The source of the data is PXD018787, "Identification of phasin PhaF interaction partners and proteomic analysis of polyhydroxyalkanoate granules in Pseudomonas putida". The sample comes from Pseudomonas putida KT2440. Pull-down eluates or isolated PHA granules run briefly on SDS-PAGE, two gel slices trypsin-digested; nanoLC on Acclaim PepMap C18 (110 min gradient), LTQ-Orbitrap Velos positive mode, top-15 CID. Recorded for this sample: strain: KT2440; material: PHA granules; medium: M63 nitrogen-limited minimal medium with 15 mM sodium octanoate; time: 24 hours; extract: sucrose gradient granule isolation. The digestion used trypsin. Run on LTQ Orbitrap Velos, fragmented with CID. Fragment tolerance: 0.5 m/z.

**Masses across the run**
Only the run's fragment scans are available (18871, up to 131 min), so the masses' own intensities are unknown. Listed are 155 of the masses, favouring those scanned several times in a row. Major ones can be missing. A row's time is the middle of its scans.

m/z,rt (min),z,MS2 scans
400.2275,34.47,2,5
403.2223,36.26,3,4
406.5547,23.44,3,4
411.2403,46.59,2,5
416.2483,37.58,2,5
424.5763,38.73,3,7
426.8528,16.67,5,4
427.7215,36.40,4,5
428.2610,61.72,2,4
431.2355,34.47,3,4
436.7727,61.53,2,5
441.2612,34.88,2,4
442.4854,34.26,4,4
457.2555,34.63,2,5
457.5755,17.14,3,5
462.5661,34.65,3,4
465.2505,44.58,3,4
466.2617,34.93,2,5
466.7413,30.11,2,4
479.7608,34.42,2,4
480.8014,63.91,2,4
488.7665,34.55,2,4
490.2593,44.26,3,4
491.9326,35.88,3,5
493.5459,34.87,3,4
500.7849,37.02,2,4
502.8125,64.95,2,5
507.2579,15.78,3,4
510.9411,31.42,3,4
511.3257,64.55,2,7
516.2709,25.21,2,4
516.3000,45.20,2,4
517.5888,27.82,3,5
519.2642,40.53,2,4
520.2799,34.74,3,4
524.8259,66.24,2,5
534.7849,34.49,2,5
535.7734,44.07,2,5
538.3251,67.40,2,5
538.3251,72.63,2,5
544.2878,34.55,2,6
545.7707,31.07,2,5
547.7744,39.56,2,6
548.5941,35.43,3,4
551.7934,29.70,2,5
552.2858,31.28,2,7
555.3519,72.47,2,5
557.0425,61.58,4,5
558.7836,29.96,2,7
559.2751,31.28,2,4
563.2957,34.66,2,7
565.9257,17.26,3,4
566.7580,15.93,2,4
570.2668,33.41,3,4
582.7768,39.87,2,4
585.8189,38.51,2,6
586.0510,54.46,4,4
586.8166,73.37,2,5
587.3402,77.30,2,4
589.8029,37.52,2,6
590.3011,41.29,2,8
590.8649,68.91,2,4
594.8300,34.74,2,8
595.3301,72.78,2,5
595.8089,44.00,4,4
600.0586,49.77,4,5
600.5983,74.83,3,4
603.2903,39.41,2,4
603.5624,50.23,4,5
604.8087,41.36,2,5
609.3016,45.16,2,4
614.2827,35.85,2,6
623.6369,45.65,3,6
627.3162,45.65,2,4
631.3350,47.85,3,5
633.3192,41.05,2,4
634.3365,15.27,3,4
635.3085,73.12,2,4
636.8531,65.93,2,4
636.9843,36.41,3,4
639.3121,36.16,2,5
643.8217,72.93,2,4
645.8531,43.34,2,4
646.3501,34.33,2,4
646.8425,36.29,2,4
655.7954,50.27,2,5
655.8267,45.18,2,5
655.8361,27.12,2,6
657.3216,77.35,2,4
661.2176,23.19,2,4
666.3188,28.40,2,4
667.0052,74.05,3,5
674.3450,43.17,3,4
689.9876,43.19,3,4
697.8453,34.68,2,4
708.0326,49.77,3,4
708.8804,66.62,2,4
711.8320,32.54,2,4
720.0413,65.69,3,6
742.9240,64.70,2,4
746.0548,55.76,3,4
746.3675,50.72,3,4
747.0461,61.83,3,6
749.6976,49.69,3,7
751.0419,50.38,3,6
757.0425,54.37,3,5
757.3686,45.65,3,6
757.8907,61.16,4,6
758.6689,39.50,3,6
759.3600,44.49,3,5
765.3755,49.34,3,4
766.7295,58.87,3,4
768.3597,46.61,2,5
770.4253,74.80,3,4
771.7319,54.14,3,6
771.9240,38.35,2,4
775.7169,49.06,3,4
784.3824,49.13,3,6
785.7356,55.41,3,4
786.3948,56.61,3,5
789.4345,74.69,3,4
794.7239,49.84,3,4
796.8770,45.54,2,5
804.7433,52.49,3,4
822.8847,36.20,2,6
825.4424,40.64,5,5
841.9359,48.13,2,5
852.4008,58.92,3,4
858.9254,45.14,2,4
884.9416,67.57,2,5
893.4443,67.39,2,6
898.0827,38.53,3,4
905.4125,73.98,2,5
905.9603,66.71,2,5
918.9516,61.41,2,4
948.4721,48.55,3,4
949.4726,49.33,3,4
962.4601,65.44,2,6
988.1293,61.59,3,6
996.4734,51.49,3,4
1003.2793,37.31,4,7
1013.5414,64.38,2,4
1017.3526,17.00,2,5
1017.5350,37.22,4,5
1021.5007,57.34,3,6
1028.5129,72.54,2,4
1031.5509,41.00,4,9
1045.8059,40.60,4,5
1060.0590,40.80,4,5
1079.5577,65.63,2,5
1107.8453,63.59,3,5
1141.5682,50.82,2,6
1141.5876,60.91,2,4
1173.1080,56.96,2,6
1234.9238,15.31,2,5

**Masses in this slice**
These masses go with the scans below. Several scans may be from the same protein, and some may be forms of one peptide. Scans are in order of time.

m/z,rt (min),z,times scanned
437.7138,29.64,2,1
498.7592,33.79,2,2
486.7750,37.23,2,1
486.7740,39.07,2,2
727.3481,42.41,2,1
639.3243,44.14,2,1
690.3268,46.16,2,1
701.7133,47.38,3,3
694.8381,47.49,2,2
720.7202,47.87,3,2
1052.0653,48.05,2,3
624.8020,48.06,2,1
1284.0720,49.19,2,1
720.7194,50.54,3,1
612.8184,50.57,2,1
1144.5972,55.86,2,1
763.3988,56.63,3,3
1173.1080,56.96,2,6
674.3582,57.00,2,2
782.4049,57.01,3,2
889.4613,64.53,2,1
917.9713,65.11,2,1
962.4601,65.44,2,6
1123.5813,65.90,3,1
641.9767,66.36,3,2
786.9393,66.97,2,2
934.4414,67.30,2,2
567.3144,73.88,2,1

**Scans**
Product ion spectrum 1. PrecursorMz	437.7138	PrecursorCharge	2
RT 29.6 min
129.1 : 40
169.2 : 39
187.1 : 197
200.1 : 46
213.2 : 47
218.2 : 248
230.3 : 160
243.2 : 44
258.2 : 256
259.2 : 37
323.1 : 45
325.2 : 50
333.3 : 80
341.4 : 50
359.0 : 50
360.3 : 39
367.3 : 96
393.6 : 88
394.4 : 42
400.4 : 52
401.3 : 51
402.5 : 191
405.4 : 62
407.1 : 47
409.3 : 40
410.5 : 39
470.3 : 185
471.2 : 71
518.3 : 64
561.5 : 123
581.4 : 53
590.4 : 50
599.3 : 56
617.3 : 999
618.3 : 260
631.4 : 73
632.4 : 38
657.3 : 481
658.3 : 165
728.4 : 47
ID: AWFHDAK, probability 99%
From: Poly(3-hydroxyalkanoate) polymerase 2 (phaC-II, Q88D23)
Identified fragments: 218.2 y2; 333.3 y3; 470.3 y4; 617.3 y5; 402.5 y6^2; 258.2 b2; 657.3 b5; 728.4 b6; 129.1 y1-H2O; 200.1 y2-H2O; 599.3 y5-H2O; 230.3 a2; 471.2 y4 isotope; 618.3 y5 isotope; 658.3 b5 isotope

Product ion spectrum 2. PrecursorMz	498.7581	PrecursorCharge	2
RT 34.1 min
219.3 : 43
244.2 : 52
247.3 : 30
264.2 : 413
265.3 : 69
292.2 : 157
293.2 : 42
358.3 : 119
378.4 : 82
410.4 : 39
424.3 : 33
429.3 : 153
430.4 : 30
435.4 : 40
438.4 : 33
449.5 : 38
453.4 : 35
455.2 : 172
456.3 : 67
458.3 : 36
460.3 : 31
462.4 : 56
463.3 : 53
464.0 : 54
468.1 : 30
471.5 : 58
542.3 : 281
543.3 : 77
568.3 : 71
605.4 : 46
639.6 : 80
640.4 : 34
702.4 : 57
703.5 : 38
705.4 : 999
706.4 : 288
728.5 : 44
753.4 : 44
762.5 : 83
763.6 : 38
ID: (+57.02)-AYYLANPK, probability 55%
From: Poly(3-hydroxyalkanoate) polymerase 2 (phaC-II, Q88D23), if the peptide is right
Identified fragments: 244.2 y2; 358.3 y3; 429.3 y4; 542.3 y5; 705.4 y6; 292.2 b2; 455.2 b3; 568.3 b4; 753.4 b6; 264.2 a2; 430.4 y4 isotope; 456.3 b3 isotope; 543.3 y5 isotope; 706.4 y6 isotope

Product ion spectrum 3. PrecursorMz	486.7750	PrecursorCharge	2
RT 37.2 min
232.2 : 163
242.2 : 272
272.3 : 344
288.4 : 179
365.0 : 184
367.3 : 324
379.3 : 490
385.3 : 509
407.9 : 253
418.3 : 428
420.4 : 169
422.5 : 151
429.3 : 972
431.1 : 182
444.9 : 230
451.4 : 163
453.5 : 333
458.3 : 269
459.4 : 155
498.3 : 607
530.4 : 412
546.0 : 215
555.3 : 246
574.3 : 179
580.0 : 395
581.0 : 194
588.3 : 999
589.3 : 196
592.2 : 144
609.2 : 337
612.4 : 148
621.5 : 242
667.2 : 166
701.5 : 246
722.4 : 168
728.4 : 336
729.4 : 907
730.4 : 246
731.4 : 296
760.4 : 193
ID: SALLLGGE(+57.02)R, probability 65%
From: Poly(3-hydroxyalkanoate) polymerase 2 (phaC-II, Q88D23), if the peptide is right
Identified fragments: 418.3 y3; 588.3 y5; 701.5 y6; 407.9 y7^2; 272.3 b3; 385.3 b4; 498.3 b5; 555.3 b6; 612.4 b7; 367.3 b4-H2O; 589.3 y5 isotope

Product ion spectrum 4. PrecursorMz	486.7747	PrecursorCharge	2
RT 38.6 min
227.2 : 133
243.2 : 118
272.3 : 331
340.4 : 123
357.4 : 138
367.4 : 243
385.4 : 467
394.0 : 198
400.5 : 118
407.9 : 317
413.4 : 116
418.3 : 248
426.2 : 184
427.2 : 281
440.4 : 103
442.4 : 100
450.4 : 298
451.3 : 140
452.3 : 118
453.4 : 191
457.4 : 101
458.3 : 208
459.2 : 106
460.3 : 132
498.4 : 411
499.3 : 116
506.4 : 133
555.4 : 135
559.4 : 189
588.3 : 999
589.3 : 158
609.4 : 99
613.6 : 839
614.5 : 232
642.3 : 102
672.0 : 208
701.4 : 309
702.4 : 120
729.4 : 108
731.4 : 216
ID: SALLLGGE(+57.02)R, probability 70%
From: Poly(3-hydroxyalkanoate) polymerase 2 (phaC-II, Q88D23), if the peptide is right
Identified fragments: 418.3 y3; 588.3 y5; 701.4 y6; 407.9 y7^2; 272.3 b3; 385.4 b4; 498.4 b5; 555.4 b6; 367.4 b4-H2O; 499.3 b5 isotope; 589.3 y5 isotope; 702.4 y6 isotope

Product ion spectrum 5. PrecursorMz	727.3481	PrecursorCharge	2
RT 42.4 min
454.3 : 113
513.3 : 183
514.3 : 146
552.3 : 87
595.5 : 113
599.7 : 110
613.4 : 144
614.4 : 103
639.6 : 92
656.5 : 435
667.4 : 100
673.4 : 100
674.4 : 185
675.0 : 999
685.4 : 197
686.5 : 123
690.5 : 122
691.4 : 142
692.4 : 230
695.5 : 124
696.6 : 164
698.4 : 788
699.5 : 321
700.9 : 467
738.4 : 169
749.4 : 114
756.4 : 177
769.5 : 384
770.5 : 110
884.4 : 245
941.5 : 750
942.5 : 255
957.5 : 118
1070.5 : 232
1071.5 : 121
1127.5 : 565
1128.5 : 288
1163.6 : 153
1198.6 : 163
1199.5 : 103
ID: AALAGEGDAPFYSGK, probability 99%
From: 3-methylmercaptopropionyl-CoA dehydrogenase (PP_0370, Q88QW4)
Identified fragments: 454.3 y4; 698.4 y6; 769.5 y7; 884.4 y8; 941.5 y9; 1070.5 y10; 1127.5 y11; 1198.6 y12; 656.5 y13^2; 513.3 b6; 685.4 b8; 756.4 b9; 1163.6 b12; 552.3 b7-H2O; 667.4 b8-H2O; 738.4 b9-H2O; 699.5 y6 isotope; 770.5 y7 isotope; 942.5 y9 isotope; 1071.5 y10 isotope; 1128.5 y11 isotope; 1199.5 y12 isotope

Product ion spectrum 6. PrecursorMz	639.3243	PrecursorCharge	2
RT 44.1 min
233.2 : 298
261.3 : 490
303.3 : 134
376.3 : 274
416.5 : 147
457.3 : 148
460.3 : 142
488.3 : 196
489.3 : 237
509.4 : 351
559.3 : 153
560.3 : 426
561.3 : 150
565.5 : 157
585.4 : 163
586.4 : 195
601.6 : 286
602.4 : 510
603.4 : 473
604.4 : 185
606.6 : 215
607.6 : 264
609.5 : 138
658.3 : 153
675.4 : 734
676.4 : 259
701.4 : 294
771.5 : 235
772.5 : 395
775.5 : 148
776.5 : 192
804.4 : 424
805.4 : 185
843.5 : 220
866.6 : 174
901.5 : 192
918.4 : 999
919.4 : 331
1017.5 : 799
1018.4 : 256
ID: FLVNEDGSLGAR, probability 99%
From: 3-methylmercaptopropionyl-CoA dehydrogenase (PP_0370, Q88QW4)
Identified fragments: 303.3 y3; 560.3 y6; 675.4 y7; 804.4 y8; 918.4 y9; 1017.5 y10; 509.4 y10^2; 261.3 b2; 775.5 b7; 658.3 y7-NH3; 901.5 y9-NH3; 457.3 b4-NH3; 585.4 b5-H2O; 586.4 b5-NH3; 701.4 b6-NH3; 233.2 a2; 561.3 y6 isotope; 676.4 y7 isotope; 805.4 y8 isotope; 919.4 y9 isotope; 1018.4 y10 isotope

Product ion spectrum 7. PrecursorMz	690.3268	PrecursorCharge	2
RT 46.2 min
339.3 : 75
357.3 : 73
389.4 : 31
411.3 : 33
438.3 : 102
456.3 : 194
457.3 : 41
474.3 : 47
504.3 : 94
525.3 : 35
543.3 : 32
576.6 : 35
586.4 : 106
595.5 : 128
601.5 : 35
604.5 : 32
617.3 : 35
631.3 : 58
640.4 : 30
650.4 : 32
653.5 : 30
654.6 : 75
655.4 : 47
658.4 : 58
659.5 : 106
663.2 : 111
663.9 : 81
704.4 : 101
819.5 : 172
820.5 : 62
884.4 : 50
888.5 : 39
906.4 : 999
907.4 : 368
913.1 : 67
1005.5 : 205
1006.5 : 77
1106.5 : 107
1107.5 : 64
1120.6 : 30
ID: DGTTVSDSLDELK, probability 99%
From: Lysine / arginine / ornithine ABC transporter-periplasmic binding protein (argT, Q88EH7)
Identified fragments: 389.4 y3; 504.3 y4; 617.3 y5; 704.4 y6; 819.5 y7; 906.4 y8; 1005.5 y9; 1106.5 y10; 604.5 y11^2; 474.3 b5; 1120.6 b11; 888.5 y8-H2O; 595.5 y11-H2O^2; 357.3 b4-H2O; 456.3 b5-H2O; 543.3 b6-H2O; 658.4 b7-H2O; 457.3 b5-H2O isotope; 820.5 y7 isotope; 907.4 y8 isotope; 1006.5 y9 isotope; 1107.5 y10 isotope

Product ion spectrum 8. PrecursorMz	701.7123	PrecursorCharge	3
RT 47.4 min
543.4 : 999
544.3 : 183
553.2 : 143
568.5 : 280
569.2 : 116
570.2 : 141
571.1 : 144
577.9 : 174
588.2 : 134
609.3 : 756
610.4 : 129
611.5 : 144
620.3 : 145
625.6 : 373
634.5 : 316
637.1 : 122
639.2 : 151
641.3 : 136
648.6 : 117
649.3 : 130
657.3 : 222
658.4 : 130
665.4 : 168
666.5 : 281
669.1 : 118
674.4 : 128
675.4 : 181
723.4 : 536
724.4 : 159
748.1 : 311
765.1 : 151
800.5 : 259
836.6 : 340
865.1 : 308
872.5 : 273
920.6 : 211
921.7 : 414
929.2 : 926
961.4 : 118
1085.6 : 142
ID: FVLANSGHIQSIINPPGNPK, probability 90%
From: Poly(3-hydroxyalkanoate) polymerase 2 (phaC-II, Q88D23)
Identified fragments: 609.3 y6; 723.4 y7; 836.6 y8; 872.5 y17^2; 929.2 y18^2; 577.9 b11^2; 634.5 b12^2; 748.1 b14^2; 625.6 b12-H2O^2; 610.4 y6 isotope; 724.4 y7 isotope

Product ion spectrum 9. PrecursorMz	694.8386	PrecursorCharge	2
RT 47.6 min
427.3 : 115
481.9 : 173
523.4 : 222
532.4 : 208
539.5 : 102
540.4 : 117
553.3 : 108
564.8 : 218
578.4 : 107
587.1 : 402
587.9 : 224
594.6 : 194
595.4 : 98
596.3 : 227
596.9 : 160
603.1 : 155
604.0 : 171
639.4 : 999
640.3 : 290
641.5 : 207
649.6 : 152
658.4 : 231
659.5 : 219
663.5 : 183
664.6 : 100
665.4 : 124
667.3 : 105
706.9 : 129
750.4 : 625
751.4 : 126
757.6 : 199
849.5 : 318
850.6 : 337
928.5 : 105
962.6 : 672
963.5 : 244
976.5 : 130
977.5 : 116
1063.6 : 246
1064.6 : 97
ID: none found

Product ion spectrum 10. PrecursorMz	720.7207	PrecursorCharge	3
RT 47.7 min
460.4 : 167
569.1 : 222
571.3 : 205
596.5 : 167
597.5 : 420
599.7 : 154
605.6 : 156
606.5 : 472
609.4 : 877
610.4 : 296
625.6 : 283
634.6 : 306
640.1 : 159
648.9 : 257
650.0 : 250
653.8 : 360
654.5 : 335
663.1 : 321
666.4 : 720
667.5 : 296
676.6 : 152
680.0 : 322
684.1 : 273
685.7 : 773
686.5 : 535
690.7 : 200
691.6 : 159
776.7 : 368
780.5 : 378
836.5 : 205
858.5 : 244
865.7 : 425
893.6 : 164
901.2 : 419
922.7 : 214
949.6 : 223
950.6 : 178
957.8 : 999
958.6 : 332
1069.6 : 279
ID: not identified

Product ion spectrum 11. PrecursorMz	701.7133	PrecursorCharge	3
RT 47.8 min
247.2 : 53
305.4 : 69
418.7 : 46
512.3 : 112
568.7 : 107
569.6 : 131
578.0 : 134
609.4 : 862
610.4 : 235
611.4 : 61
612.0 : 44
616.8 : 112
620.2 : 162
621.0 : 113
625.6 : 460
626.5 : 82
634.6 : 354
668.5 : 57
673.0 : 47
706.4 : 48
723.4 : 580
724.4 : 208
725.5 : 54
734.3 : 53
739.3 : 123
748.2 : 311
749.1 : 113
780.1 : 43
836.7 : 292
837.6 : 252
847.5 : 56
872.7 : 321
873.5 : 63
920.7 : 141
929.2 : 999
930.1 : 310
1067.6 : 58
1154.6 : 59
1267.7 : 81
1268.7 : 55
The same precursor as scan 8 and at about the same time. The peaks in common include that scan's b11^2, b12^2, b14^2, y6, y7, y17^2 and y18^2.
ID: FVLANSGHIQSIINPPGNPK, probability 99%
From: Poly(3-hydroxyalkanoate) polymerase 2 (phaC-II, Q88D23)
Identified fragments: 512.3 y5; 609.4 y6; 305.4 y6^2; 723.4 y7; 418.7 y8^2; 780.1 y15^2; 872.7 y17^2; 929.2 y18^2; 247.2 b2; 1067.6 b10; 1154.6 b11; 578.0 b11^2; 1267.7 b12; 634.6 b12^2; 748.2 b14^2; 706.4 y7-NH3; 568.7 b11-H2O^2; 625.6 b12-H2O^2; 739.3 b14-H2O^2 or b14-NH3^2; 610.4 y6 isotope; 724.4 y7 isotope; 1268.7 b12 isotope

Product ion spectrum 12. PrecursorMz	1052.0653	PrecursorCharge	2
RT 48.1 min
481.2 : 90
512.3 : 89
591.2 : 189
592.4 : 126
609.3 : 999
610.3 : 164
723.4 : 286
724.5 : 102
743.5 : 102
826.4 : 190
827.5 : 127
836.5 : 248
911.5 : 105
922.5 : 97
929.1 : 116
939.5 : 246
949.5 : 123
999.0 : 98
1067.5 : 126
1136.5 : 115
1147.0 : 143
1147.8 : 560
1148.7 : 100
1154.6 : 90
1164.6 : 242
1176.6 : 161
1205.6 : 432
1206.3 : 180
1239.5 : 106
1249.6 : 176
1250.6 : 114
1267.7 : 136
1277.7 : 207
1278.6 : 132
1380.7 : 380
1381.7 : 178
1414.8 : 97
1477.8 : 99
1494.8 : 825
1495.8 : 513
The same neutral mass as scan 8, at another charge. Shared peaks include that scan's y6, y7, y8 and y18^2.
ID: FVLANSGHIQSIINPPGNPK, probability 99%
From: Poly(3-hydroxyalkanoate) polymerase 2 (phaC-II, Q88D23)
Identified fragments: 512.3 y5; 609.3 y6; 723.4 y7; 836.5 y8; 949.5 y9; 1164.6 y11; 1277.7 y12; 1414.8 y13; 929.1 y18^2; 826.4 b8; 939.5 b9; 1067.5 b10; 1154.6 b11; 1267.7 b12; 1380.7 b13; 1494.8 b14; 591.2 y6-H2O; 922.5 b9-NH3; 1136.5 b11-H2O; 1249.6 b12-H2O; 1477.8 b14-NH3; 911.5 a9; 610.3 y6 isotope; 724.5 y7 isotope; 827.5 b8 isotope; 1278.6 y12 isotope; 1381.7 b13 isotope; 1495.8 b14 isotope

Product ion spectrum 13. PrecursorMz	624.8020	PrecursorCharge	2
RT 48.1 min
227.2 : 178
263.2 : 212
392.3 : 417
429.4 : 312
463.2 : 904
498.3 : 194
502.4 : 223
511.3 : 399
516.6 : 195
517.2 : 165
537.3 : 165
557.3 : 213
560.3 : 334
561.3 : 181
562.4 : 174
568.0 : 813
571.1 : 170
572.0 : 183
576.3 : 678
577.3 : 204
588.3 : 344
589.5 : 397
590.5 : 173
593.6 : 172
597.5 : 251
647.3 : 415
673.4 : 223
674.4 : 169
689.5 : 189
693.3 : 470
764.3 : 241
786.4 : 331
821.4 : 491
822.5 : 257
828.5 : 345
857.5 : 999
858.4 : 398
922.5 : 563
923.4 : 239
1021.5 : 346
ID: FDEPLALAC(+57.02)GR, probability 99%
From: Homoserine O-succinyltransferase (metXS, Q88CT3)
Identified fragments: 463.2 y4; 576.3 y5; 647.3 y6; 857.5 y8; 429.4 y8^2; 263.2 b2; 673.4 b6; 786.4 b7; 392.3 y3 or b3; 577.3 y5 isotope; 858.4 y8 isotope

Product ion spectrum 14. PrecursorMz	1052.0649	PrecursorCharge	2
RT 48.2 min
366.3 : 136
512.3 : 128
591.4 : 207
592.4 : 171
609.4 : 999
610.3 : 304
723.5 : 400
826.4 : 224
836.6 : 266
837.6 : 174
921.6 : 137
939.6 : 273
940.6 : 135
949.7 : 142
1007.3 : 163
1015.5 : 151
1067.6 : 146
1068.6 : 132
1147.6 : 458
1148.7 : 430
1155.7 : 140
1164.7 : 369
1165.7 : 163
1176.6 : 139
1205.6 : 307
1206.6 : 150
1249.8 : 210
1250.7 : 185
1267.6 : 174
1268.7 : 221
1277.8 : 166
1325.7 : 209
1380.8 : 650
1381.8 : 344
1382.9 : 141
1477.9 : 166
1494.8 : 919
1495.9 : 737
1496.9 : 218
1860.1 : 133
Same neutral mass as scan 8, at another charge. The peaks in common include that scan's y6, y7 and y8.
ID: FVLANSGHIQSIINPPGNPK, probability 90%
From: Poly(3-hydroxyalkanoate) polymerase 2 (phaC-II, Q88D23)
Identified fragments: 512.3 y5; 609.4 y6; 723.5 y7; 836.6 y8; 949.7 y9; 1164.7 y11; 1277.8 y12; 826.4 b8; 939.6 b9; 1067.6 b10; 1267.6 b12; 1380.8 b13; 1494.8 b14; 1860.1 b18; 591.4 y6-H2O; 1147.6 y11-NH3; 921.6 b9-H2O; 1249.8 b12-H2O; 1477.9 b14-NH3; 610.3 y6 isotope; 837.6 y8 isotope; 940.6 b9 isotope; 1165.7 y11 isotope; 1250.7 b12-H2O isotope; 1381.8 b13 isotope; 1495.9 b14 isotope

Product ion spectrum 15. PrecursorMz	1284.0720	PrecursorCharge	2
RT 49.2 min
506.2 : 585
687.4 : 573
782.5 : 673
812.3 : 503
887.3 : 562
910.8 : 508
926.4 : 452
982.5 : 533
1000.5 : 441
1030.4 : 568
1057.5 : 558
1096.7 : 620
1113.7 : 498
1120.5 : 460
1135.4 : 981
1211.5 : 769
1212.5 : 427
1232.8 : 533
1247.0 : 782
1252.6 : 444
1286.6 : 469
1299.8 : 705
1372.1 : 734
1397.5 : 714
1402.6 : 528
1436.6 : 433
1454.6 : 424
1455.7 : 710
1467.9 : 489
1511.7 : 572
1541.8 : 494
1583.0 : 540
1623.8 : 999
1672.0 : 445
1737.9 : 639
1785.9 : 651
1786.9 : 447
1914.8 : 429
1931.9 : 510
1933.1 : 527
ID: EIETYHNLLE(+57.02)GGQEDFESSGAGK, probability 25%
From: Keratin, type I cytoskeletal 9 (KRT9, P35527, Homo sapiens) (or a close relative), a common contaminant, if the peptide is right
Identified fragments: 506.2 y6; 782.5 y8; 1211.5 y12; 1454.6 y14; 1931.9 y18; 887.3 b7; 1000.5 b8; 1113.7 b9; 1299.8 b10; 1541.8 b13; 1785.9 b15; 982.5 b8-H2O; 1914.8 b16-H2O or y18-NH3; 1212.5 y12 isotope; 1786.9 b15 isotope

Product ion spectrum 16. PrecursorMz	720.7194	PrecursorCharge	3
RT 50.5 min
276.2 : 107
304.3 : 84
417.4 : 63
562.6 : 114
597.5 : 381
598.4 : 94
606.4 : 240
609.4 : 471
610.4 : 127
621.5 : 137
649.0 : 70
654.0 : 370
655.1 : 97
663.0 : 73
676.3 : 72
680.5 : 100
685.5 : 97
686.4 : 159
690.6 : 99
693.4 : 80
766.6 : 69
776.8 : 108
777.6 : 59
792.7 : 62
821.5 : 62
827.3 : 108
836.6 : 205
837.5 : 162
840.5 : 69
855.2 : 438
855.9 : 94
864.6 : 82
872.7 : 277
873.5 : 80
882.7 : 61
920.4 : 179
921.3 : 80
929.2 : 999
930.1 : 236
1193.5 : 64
ID: (+57.02)-FVLANSGHIQSIINPPGNPK, probability 35%
From: Poly(3-hydroxyalkanoate) polymerase 2 (phaC-II, Q88D23), if the peptide is right
Identified fragments: 609.4 y6; 836.6 y8; 872.7 y17^2; 929.2 y18^2; 304.3 b2; 417.4 b3; 606.4 b11^2; 663.0 b12^2; 776.8 b14^2; 597.5 b11-H2O^2; 654.0 b12-H2O^2; 276.2 a2; 610.4 y6 isotope

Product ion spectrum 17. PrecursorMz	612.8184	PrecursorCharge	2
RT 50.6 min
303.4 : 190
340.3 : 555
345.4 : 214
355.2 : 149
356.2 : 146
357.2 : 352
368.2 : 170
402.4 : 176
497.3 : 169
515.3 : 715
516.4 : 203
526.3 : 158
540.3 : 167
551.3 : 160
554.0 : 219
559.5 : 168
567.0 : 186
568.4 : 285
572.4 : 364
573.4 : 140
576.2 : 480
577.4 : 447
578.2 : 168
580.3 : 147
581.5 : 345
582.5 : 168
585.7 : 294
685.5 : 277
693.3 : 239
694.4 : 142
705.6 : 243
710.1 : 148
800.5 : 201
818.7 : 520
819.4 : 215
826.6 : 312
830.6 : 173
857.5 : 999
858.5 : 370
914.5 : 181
ID: (+57.02)-YFGDGIGIAVR, probability 60%
From: Lysine / arginine / ornithine ABC transporter-periplasmic binding protein (argT, Q88EH7), if the peptide is right
Identified fragments: 345.4 y3; 515.3 y5; 685.5 y7; 800.5 y8; 857.5 y9; 368.2 b2; 540.3 b4; 340.3 a2; 516.4 y5 isotope; 858.5 y9 isotope

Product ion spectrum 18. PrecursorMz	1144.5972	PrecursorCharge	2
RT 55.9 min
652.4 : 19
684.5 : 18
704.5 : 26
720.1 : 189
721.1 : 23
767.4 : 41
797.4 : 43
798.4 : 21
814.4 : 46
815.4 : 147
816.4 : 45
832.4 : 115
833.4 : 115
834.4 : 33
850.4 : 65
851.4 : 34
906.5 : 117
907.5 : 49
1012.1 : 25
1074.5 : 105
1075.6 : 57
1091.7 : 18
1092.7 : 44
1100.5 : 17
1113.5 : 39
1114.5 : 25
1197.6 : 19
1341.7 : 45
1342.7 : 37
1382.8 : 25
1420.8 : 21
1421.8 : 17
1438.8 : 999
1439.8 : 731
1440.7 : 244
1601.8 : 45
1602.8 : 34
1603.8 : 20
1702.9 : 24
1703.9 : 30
ID: TELGNATYPPLGPAPGTYVLTR, probability 90%
From: Poly(3-hydroxyalkanoate) polymerase 2 (phaC-II, Q88D23)
Identified fragments: 906.5 y8; 1074.5 y10; 1341.7 y13; 1438.8 y14; 720.1 y14^2; 1601.8 y15; 1702.9 y16; 850.4 b8; 1382.8 b14; 1420.8 y14-H2O; 832.4 b8-H2O; 1197.6 b12-NH3; 851.4 b8 isotope; 907.5 y8 isotope; 1075.6 y10 isotope; 1342.7 y13 isotope; 1439.8 y14 isotope; 1602.8 y15 isotope; 1703.9 y16 isotope

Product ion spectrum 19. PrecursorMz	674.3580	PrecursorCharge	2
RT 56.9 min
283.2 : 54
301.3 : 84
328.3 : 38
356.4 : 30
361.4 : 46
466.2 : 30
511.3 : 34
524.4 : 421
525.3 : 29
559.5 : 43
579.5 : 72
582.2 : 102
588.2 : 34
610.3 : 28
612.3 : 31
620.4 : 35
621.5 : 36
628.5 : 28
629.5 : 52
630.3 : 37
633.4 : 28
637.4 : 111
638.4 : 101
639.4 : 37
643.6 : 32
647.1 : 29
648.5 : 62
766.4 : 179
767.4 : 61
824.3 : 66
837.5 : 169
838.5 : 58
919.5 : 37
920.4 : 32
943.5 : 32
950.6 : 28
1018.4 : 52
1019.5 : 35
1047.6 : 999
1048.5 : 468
ID: DGQPLAELYTLK, probability 99%
From: Metal ABC transporter ATPase (PP_4933, Q88D94)
Identified fragments: 361.4 y3; 524.4 y4; 637.4 y5; 766.4 y6; 837.5 y7; 950.6 y8; 1047.6 y9; 301.3 b3; 511.3 b5; 582.2 b6; 824.3 b8; 620.4 y5-NH3; 283.2 b3-H2O; 525.3 y4 isotope; 767.4 y6 isotope; 838.5 y7 isotope; 1048.5 y9 isotope

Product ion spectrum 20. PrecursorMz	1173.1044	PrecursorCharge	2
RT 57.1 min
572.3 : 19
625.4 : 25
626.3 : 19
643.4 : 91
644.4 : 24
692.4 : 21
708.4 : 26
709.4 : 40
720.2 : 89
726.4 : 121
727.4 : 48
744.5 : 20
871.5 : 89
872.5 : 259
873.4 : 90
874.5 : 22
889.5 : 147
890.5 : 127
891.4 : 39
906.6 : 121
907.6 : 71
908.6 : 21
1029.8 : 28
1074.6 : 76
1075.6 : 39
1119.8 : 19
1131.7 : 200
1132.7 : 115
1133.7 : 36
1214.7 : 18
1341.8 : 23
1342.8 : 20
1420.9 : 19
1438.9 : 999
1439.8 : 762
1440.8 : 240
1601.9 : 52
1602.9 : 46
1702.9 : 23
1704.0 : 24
ID: (+57.02)-TELGNATYPPLGPAPGTYVLTR, probability 25% or TE(+57.02)LGNATYPPLGPAPGTYVLTR, probability 10%
Localization is not certain.
From: Poly(3-hydroxyalkanoate) polymerase 2 (phaC-II, Q88D23), if the peptide is right
Identified fragments (first sequence): 906.6 y8; 1074.6 y10; 1131.7 y11; 1341.8 y13; 1438.9 y14; 720.2 y14^2; 1601.9 y15; 1702.9 y16; 1029.8 y20^2; 572.3 b5; 643.4 b6; 744.5 b7; 1214.7 b11; 1420.9 y14-H2O; 625.4 b6-H2O; 626.3 b6-NH3; 726.4 b7-H2O; 889.5 b8-H2O; 644.4 b6 isotope; 1075.6 y10 isotope; 1132.7 y11 isotope; 1342.8 y13 isotope; 1602.9 y15 isotope; 1704.0 y16 isotope

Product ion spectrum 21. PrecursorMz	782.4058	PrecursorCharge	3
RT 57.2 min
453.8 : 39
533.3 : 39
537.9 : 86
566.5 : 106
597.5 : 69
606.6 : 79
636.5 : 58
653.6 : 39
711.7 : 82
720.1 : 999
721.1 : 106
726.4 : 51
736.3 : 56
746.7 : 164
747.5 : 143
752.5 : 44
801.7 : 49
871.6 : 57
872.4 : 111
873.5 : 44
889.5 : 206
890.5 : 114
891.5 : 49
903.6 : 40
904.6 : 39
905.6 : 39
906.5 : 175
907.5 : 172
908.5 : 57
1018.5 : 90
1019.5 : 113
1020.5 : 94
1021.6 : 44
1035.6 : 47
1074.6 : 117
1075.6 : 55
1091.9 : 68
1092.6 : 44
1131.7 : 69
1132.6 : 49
ID: (+57.02)-TELGNATYPPLGPAPGTYVLTR, probability 25% or TE(+57.02)LGNATYPPLGPAPGTYVLTR, probability 10%
Localization is not certain.
From: Poly(3-hydroxyalkanoate) polymerase 2 (phaC-II, Q88D23), if the peptide is right
Identified fragments (first sequence): 752.5 y6; 906.5 y8; 453.8 y8^2; 1074.6 y10; 537.9 y10^2; 1131.7 y11; 566.5 y11^2; 720.1 y14^2; 801.7 y15^2; 636.5 b12^2; 1035.6 b20^2; 726.4 b7-H2O; 889.5 b8-H2O or y8-NH3; 1075.6 y10 isotope; 1132.6 y11 isotope

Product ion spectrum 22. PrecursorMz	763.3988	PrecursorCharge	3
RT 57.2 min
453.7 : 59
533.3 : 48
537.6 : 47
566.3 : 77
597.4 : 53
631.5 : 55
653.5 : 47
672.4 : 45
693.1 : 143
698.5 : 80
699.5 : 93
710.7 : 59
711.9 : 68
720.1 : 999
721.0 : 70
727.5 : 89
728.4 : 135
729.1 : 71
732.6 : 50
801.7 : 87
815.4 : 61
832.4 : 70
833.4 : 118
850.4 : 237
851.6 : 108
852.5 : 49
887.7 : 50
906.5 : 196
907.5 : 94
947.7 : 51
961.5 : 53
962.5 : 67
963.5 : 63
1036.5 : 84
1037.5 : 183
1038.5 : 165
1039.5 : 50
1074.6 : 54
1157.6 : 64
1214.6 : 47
The same neutral mass as scan 18, in a different charge state. Recurring here: that scan's b8, y8, y10 and y14^2.
ID: TELGNATYPPLGPAPGTYVLTR, probability 90%
From: Poly(3-hydroxyalkanoate) polymerase 2 (phaC-II, Q88D23)
Identified fragments: 906.5 y8; 453.7 y8^2; 1074.6 y10; 566.3 y11^2; 720.1 y14^2; 801.7 y15^2; 887.7 y17^2; 850.4 b8; 1157.6 b11; 1214.6 b12; 832.4 b8-H2O; 833.4 b8-NH3; 851.6 b8 isotope; 907.5 y8 isotope

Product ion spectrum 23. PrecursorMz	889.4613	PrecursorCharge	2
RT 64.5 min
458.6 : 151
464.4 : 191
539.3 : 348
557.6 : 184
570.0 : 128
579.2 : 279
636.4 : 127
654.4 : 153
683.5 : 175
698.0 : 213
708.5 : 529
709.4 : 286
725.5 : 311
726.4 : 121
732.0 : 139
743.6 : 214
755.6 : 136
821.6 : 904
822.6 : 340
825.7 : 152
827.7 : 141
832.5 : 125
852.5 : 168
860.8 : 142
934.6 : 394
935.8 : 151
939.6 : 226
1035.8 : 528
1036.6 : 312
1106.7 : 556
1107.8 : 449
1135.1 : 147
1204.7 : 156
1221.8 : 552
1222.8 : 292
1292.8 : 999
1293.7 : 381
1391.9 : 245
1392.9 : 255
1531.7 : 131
ID: LDGTVADATLLEDGFLK, probability 99%
From: Lysine / arginine / ornithine ABC transporter-periplasmic binding protein (argT, Q88EH7)
Identified fragments: 464.4 y4; 579.2 y5; 708.5 y6; 821.6 y7; 934.6 y8; 1035.8 y9; 1106.7 y10; 1221.8 y11; 1292.8 y12; 1391.9 y13; 557.6 b6; 743.6 b8; 1204.7 y11-NH3; 539.3 b6-H2O; 654.4 b7-H2O; 725.5 b8-H2O; 939.6 b10-H2O; 709.4 y6 isotope; 726.4 b8-H2O isotope; 822.6 y7 isotope; 935.8 y8 isotope; 1036.6 y9 isotope; 1107.8 y10 isotope; 1222.8 y11 isotope; 1293.7 y12 isotope; 1392.9 y13 isotope

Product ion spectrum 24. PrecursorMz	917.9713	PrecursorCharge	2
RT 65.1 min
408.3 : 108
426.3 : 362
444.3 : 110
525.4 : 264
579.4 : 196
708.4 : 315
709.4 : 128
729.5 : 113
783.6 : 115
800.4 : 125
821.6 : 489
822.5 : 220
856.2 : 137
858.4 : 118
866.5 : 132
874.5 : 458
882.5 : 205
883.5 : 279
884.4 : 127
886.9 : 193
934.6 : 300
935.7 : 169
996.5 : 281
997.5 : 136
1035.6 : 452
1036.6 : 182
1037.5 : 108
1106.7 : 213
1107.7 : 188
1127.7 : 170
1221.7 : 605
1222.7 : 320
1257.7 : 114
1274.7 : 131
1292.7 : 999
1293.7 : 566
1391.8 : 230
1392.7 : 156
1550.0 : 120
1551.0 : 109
ID: LD(+57.02)GTVADATLLEDGFLK, probability 40% or (+57.02)-LDGTVADATLLEDGFLK, probability 30%
Localization is not certain.
From: Lysine / arginine / ornithine ABC transporter-periplasmic binding protein (argT, Q88EH7), if the peptide is right
Identified fragments (first sequence): 579.4 y5; 708.4 y6; 821.6 y7; 934.6 y8; 1035.6 y9; 1106.7 y10; 1221.7 y11; 1292.7 y12; 1391.8 y13; 1550.0 y15; 444.3 b4; 729.5 b7; 800.4 b8; 1127.7 b11; 1274.7 y12-H2O; 426.3 b4-H2O; 525.4 b5-H2O; 883.5 b9-H2O; 996.5 b10-H2O; 709.4 y6 isotope; 822.5 y7 isotope; 884.4 b9-H2O isotope; 935.7 y8 isotope; 997.5 b10-H2O isotope; 1036.6 y9 isotope; 1107.7 y10 isotope; 1222.7 y11 isotope; 1293.7 y12 isotope; 1392.7 y13 isotope; 1551.0 y15 isotope

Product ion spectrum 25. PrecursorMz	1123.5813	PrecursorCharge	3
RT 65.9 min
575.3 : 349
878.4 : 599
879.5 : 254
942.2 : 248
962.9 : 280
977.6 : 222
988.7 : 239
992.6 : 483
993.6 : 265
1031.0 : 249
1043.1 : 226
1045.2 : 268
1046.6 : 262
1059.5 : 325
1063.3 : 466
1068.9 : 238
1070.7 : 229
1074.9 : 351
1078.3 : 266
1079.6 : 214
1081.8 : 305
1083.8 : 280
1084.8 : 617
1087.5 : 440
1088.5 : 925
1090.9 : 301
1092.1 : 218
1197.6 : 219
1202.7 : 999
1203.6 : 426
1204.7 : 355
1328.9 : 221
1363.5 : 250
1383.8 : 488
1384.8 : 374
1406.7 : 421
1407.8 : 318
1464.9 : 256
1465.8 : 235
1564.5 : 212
ID: TLPLHVEATPEGLIYQSIGM(+15.99)PLNFAQTQQR, probability 60%
From: Metal ABC transporter ATPase (PP_4933, Q88D94), if the peptide is right
Identified fragments: 878.4 y7; 992.6 y8; 1202.7 y10; 1406.7 y12; 1090.9 y19^2; 1059.5 b10; 879.5 y7 isotope; 993.6 y8 isotope; 1203.6 y10 isotope; 1407.8 y12 isotope

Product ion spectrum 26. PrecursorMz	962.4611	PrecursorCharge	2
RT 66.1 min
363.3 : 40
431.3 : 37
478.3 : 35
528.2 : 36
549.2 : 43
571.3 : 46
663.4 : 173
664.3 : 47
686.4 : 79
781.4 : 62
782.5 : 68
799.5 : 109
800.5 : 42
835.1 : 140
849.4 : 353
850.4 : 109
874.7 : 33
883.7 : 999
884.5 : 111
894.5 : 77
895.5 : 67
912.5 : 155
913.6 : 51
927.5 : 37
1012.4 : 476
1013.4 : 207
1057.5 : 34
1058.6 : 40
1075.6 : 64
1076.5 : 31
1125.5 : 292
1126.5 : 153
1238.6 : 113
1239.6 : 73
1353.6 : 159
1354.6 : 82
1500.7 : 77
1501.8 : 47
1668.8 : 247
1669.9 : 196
ID: (+57.02)-TPPAFDILYWNADSTR, probability 75%
From: Poly(3-hydroxyalkanoate) polymerase 2 (phaC-II, Q88D23), if the peptide is right
Identified fragments: 363.3 y3; 478.3 y4; 549.2 y5; 663.4 y6; 849.4 y7; 1012.4 y8; 1125.5 y9; 1238.6 y10; 1353.6 y11; 1500.7 y12; 1668.8 y14; 835.1 y14^2; 883.7 y15^2; 571.3 b5; 686.4 b6; 799.5 b7; 912.5 b8; 1075.6 b9; 781.4 b7-H2O; 782.5 b7-NH3; 894.5 b8-H2O; 1057.5 b9-H2O; 1058.6 b9-NH3; 664.3 y6 isotope; 800.5 b7 isotope; 850.4 y7 isotope; 913.6 b8 isotope; 1013.4 y8 isotope; 1076.5 b9 isotope; 1126.5 y9 isotope; 1239.6 y10 isotope; 1354.6 y11 isotope; 1501.8 y12 isotope; 1669.9 y14 isotope

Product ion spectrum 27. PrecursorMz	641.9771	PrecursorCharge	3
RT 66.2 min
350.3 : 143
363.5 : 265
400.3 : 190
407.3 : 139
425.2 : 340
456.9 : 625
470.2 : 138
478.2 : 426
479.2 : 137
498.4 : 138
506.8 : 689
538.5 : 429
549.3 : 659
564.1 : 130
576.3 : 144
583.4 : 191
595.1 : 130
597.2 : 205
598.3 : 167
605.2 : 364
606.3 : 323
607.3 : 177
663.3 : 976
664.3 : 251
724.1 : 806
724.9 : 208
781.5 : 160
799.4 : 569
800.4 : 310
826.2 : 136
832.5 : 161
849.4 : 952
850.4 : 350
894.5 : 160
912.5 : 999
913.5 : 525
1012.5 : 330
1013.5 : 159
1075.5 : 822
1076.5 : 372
ID: (+57.02)-TPPAFDILYWNADSTR, probability 20% or TPPAFD(+57.02)ILYWNADSTR, probability 15%
Localization is not certain.
From: Poly(3-hydroxyalkanoate) polymerase 2 (phaC-II, Q88D23), if the peptide is right
Identified fragments (first sequence): 478.2 y4; 549.3 y5; 663.3 y6; 849.4 y7; 425.2 y7^2; 1012.5 y8; 506.8 y8^2; 799.4 b7; 400.3 b7^2; 912.5 b8; 456.9 b8^2; 1075.5 b9; 538.5 b9^2; 724.1 b12^2; 832.5 y7-NH3; 781.5 b7-H2O or b13^2; 479.2 y4 isotope; 664.3 y6 isotope; 800.4 b7 isotope; 850.4 y7 isotope; 913.5 b8 isotope; 1013.5 y8 isotope; 1076.5 b9 isotope

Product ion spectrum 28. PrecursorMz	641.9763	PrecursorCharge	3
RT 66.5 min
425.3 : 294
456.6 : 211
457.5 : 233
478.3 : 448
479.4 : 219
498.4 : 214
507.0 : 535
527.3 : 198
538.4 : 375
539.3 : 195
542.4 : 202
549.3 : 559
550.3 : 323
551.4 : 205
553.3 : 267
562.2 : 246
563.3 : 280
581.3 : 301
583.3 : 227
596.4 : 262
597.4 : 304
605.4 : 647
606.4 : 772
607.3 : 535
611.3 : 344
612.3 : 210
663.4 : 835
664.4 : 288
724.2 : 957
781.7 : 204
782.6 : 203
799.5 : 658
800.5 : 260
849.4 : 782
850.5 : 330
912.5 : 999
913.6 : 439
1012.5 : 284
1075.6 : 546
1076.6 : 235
ID: (+57.02)-TPPAFDILYWNADSTR, probability 20% or TPPAFD(+57.02)ILYWNADSTR, probability 10%
Localization is not certain.
From: Poly(3-hydroxyalkanoate) polymerase 2 (phaC-II, Q88D23), if the peptide is right
Identified fragments (first sequence): 478.3 y4; 549.3 y5; 663.4 y6; 849.4 y7; 425.3 y7^2; 1012.5 y8; 507.0 y8^2; 563.3 y9^2; 799.5 b7; 912.5 b8; 1075.6 b9; 538.4 b9^2; 724.2 b12^2; 781.7 b13^2; 553.3 b5-H2O; 664.4 y6 isotope; 800.5 b7 isotope; 850.5 y7 isotope; 913.6 b8 isotope; 1076.6 b9 isotope

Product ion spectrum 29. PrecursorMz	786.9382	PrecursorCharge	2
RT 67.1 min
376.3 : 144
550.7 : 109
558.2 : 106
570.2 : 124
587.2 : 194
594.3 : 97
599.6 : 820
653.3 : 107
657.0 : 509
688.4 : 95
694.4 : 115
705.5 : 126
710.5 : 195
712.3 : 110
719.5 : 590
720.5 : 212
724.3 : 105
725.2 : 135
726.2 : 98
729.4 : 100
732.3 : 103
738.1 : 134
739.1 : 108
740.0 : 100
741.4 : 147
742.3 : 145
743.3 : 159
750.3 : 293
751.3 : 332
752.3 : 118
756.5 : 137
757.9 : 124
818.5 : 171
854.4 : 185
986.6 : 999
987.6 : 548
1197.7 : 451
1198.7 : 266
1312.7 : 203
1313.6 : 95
ID: LFDPNPAVGFLALAK, probability 90%
From: Transporter (yjiY, Q88E27)
Identified fragments: 719.5 y7; 818.5 y8; 986.6 y10; 550.7 y11^2; 1197.7 y12; 599.6 y12^2; 1312.7 y13; 657.0 y13^2; 376.3 b3; 587.2 b5; 854.4 b8; 570.2 b5-NH3; 720.5 y7 isotope; 987.6 y10 isotope; 1198.7 y12 isotope; 1313.6 y13 isotope

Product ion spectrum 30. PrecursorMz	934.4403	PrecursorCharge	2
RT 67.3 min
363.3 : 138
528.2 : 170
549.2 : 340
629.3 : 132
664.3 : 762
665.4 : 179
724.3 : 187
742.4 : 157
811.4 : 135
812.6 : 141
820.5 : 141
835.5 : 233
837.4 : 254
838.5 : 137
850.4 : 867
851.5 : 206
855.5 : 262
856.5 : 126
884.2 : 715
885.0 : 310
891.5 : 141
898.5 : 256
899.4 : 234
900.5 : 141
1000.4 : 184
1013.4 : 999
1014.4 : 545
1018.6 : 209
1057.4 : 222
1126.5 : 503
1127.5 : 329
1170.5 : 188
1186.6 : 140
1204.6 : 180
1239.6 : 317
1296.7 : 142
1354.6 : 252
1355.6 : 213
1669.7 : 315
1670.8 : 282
ID: TPPAFDILYWN(+0.98)ADSTR, probability 98%
From: Poly(3-hydroxyalkanoate) polymerase 2 (phaC-II, Q88D23)
Identified fragments: 363.3 y3; 549.2 y5; 664.3 y6; 850.4 y7; 1013.4 y8; 1126.5 y9; 1239.6 y10; 1354.6 y11; 1669.7 y14; 835.5 y14^2; 884.2 y15^2; 629.3 b6; 742.4 b7; 855.5 b8; 1018.6 b9; 1204.6 b10; 724.3 b7-H2O; 837.4 b8-H2O; 1000.4 b9-H2O; 1186.6 b10-H2O; 665.4 y6 isotope; 838.5 b8-H2O isotope; 851.5 y7 isotope; 856.5 b8 isotope; 1014.4 y8 isotope; 1127.5 y9 isotope; 1355.6 y11 isotope; 1670.8 y14 isotope

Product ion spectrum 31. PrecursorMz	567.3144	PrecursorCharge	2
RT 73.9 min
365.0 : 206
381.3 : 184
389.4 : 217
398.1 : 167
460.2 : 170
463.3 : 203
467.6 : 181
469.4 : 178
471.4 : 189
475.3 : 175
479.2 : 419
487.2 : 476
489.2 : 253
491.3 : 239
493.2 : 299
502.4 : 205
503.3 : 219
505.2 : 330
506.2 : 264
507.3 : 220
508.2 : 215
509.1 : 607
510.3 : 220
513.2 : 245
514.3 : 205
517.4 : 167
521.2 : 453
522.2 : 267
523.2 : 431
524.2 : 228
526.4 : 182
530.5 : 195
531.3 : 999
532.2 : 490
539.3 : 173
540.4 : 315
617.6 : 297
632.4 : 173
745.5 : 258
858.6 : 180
ID: unidentified

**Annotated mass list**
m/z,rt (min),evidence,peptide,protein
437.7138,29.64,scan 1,AWFHDAK,phaC-II
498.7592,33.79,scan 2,(+57.02)-AYYLANPK (uncertain),"phaC-II, if the peptide is right"
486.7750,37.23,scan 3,SALLLGGE(+57.02)R (uncertain),"phaC-II, if the peptide is right"
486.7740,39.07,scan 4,SALLLGGE(+57.02)R (uncertain),"phaC-II, if the peptide is right"
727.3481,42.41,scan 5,AALAGEGDAPFYSGK,3-methylmercaptopropionyl-CoA dehydrogenase (Q88QW4)
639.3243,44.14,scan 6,FLVNEDGSLGAR,3-methylmercaptopropionyl-CoA dehydrogenase (Q88QW4)
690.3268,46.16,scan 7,DGTTVSDSLDELK,argT
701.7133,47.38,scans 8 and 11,FVLANSGHIQSIINPPGNPK,phaC-II
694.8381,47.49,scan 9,unassigned,-
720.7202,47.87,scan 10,unassigned,-
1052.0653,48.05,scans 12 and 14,FVLANSGHIQSIINPPGNPK,phaC-II
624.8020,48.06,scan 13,FDEPLALAC(+57.02)GR,metXS
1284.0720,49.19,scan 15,EIETYHNLLE(+57.02)GGQEDFESSGAGK (only a guess),"KRT9 of Homo sapiens (or a close relative), a contaminant, if the peptide is right"
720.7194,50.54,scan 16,(+57.02)-FVLANSGHIQSIINPPGNPK (only a guess),"phaC-II, if the peptide is right"
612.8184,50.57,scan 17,(+57.02)-YFGDGIGIAVR (uncertain),"argT, if the peptide is right"
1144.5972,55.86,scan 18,TELGNATYPPLGPAPGTYVLTR,phaC-II
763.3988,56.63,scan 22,TELGNATYPPLGPAPGTYVLTR,phaC-II
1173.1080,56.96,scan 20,(+57.02)-TELGNATYPPLGPAPGTYVLTR (only a guess),"phaC-II, if the peptide is right"
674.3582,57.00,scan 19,DGQPLAELYTLK,Metal ABC transporter ATPase (Q88D94)
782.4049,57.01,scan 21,(+57.02)-TELGNATYPPLGPAPGTYVLTR (only a guess),"phaC-II, if the peptide is right"
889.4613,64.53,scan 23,LDGTVADATLLEDGFLK,argT
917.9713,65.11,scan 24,LD(+57.02)GTVADATLLEDGFLK (only a guess),"argT, if the peptide is right"
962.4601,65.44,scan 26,(+57.02)-TPPAFDILYWNADSTR (uncertain),"phaC-II, if the peptide is right"
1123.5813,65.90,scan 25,TLPLHVEATPEGLIYQSIGM(+15.99)PLNFAQTQQR (uncertain),"Metal ABC transporter ATPase (Q88D94), if the peptide is right"
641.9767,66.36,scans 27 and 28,(+57.02)-TPPAFDILYWNADSTR (only a guess),"phaC-II, if the peptide is right"
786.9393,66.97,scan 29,LFDPNPAVGFLALAK,yjiY
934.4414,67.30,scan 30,TPPAFDILYWN(+0.98)ADSTR,phaC-II
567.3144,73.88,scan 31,unassigned,-

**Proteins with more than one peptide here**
- Scans 1, 8, 11, 12, 14, 18, 22 and 30: 4 peptides of Poly(3-hydroxyalkanoate) polymerase 2 (phaC-II, Q88D23). These scans cover residues 389-404, 473-492, 507-513 and 539-560 of its 560 residues. Scans 2, 3, 4, 16, 20, 21, 26, 27 and 28 may belong here too.
- Scans 5 and 6: 2 peptides of 3-methylmercaptopropionyl-CoA dehydrogenase (PP_0370, Q88QW4). These scans cover residues 236-247 and 541-555 of its 592 residues.
- Scans 7 and 23: 2 peptides of Lysine / arginine / ornithine ABC transporter-periplasmic binding protein (argT, Q88EH7). These scans cover residues 118-130 and 175-191 of its 261 residues. Scans 17 and 24 may belong here too.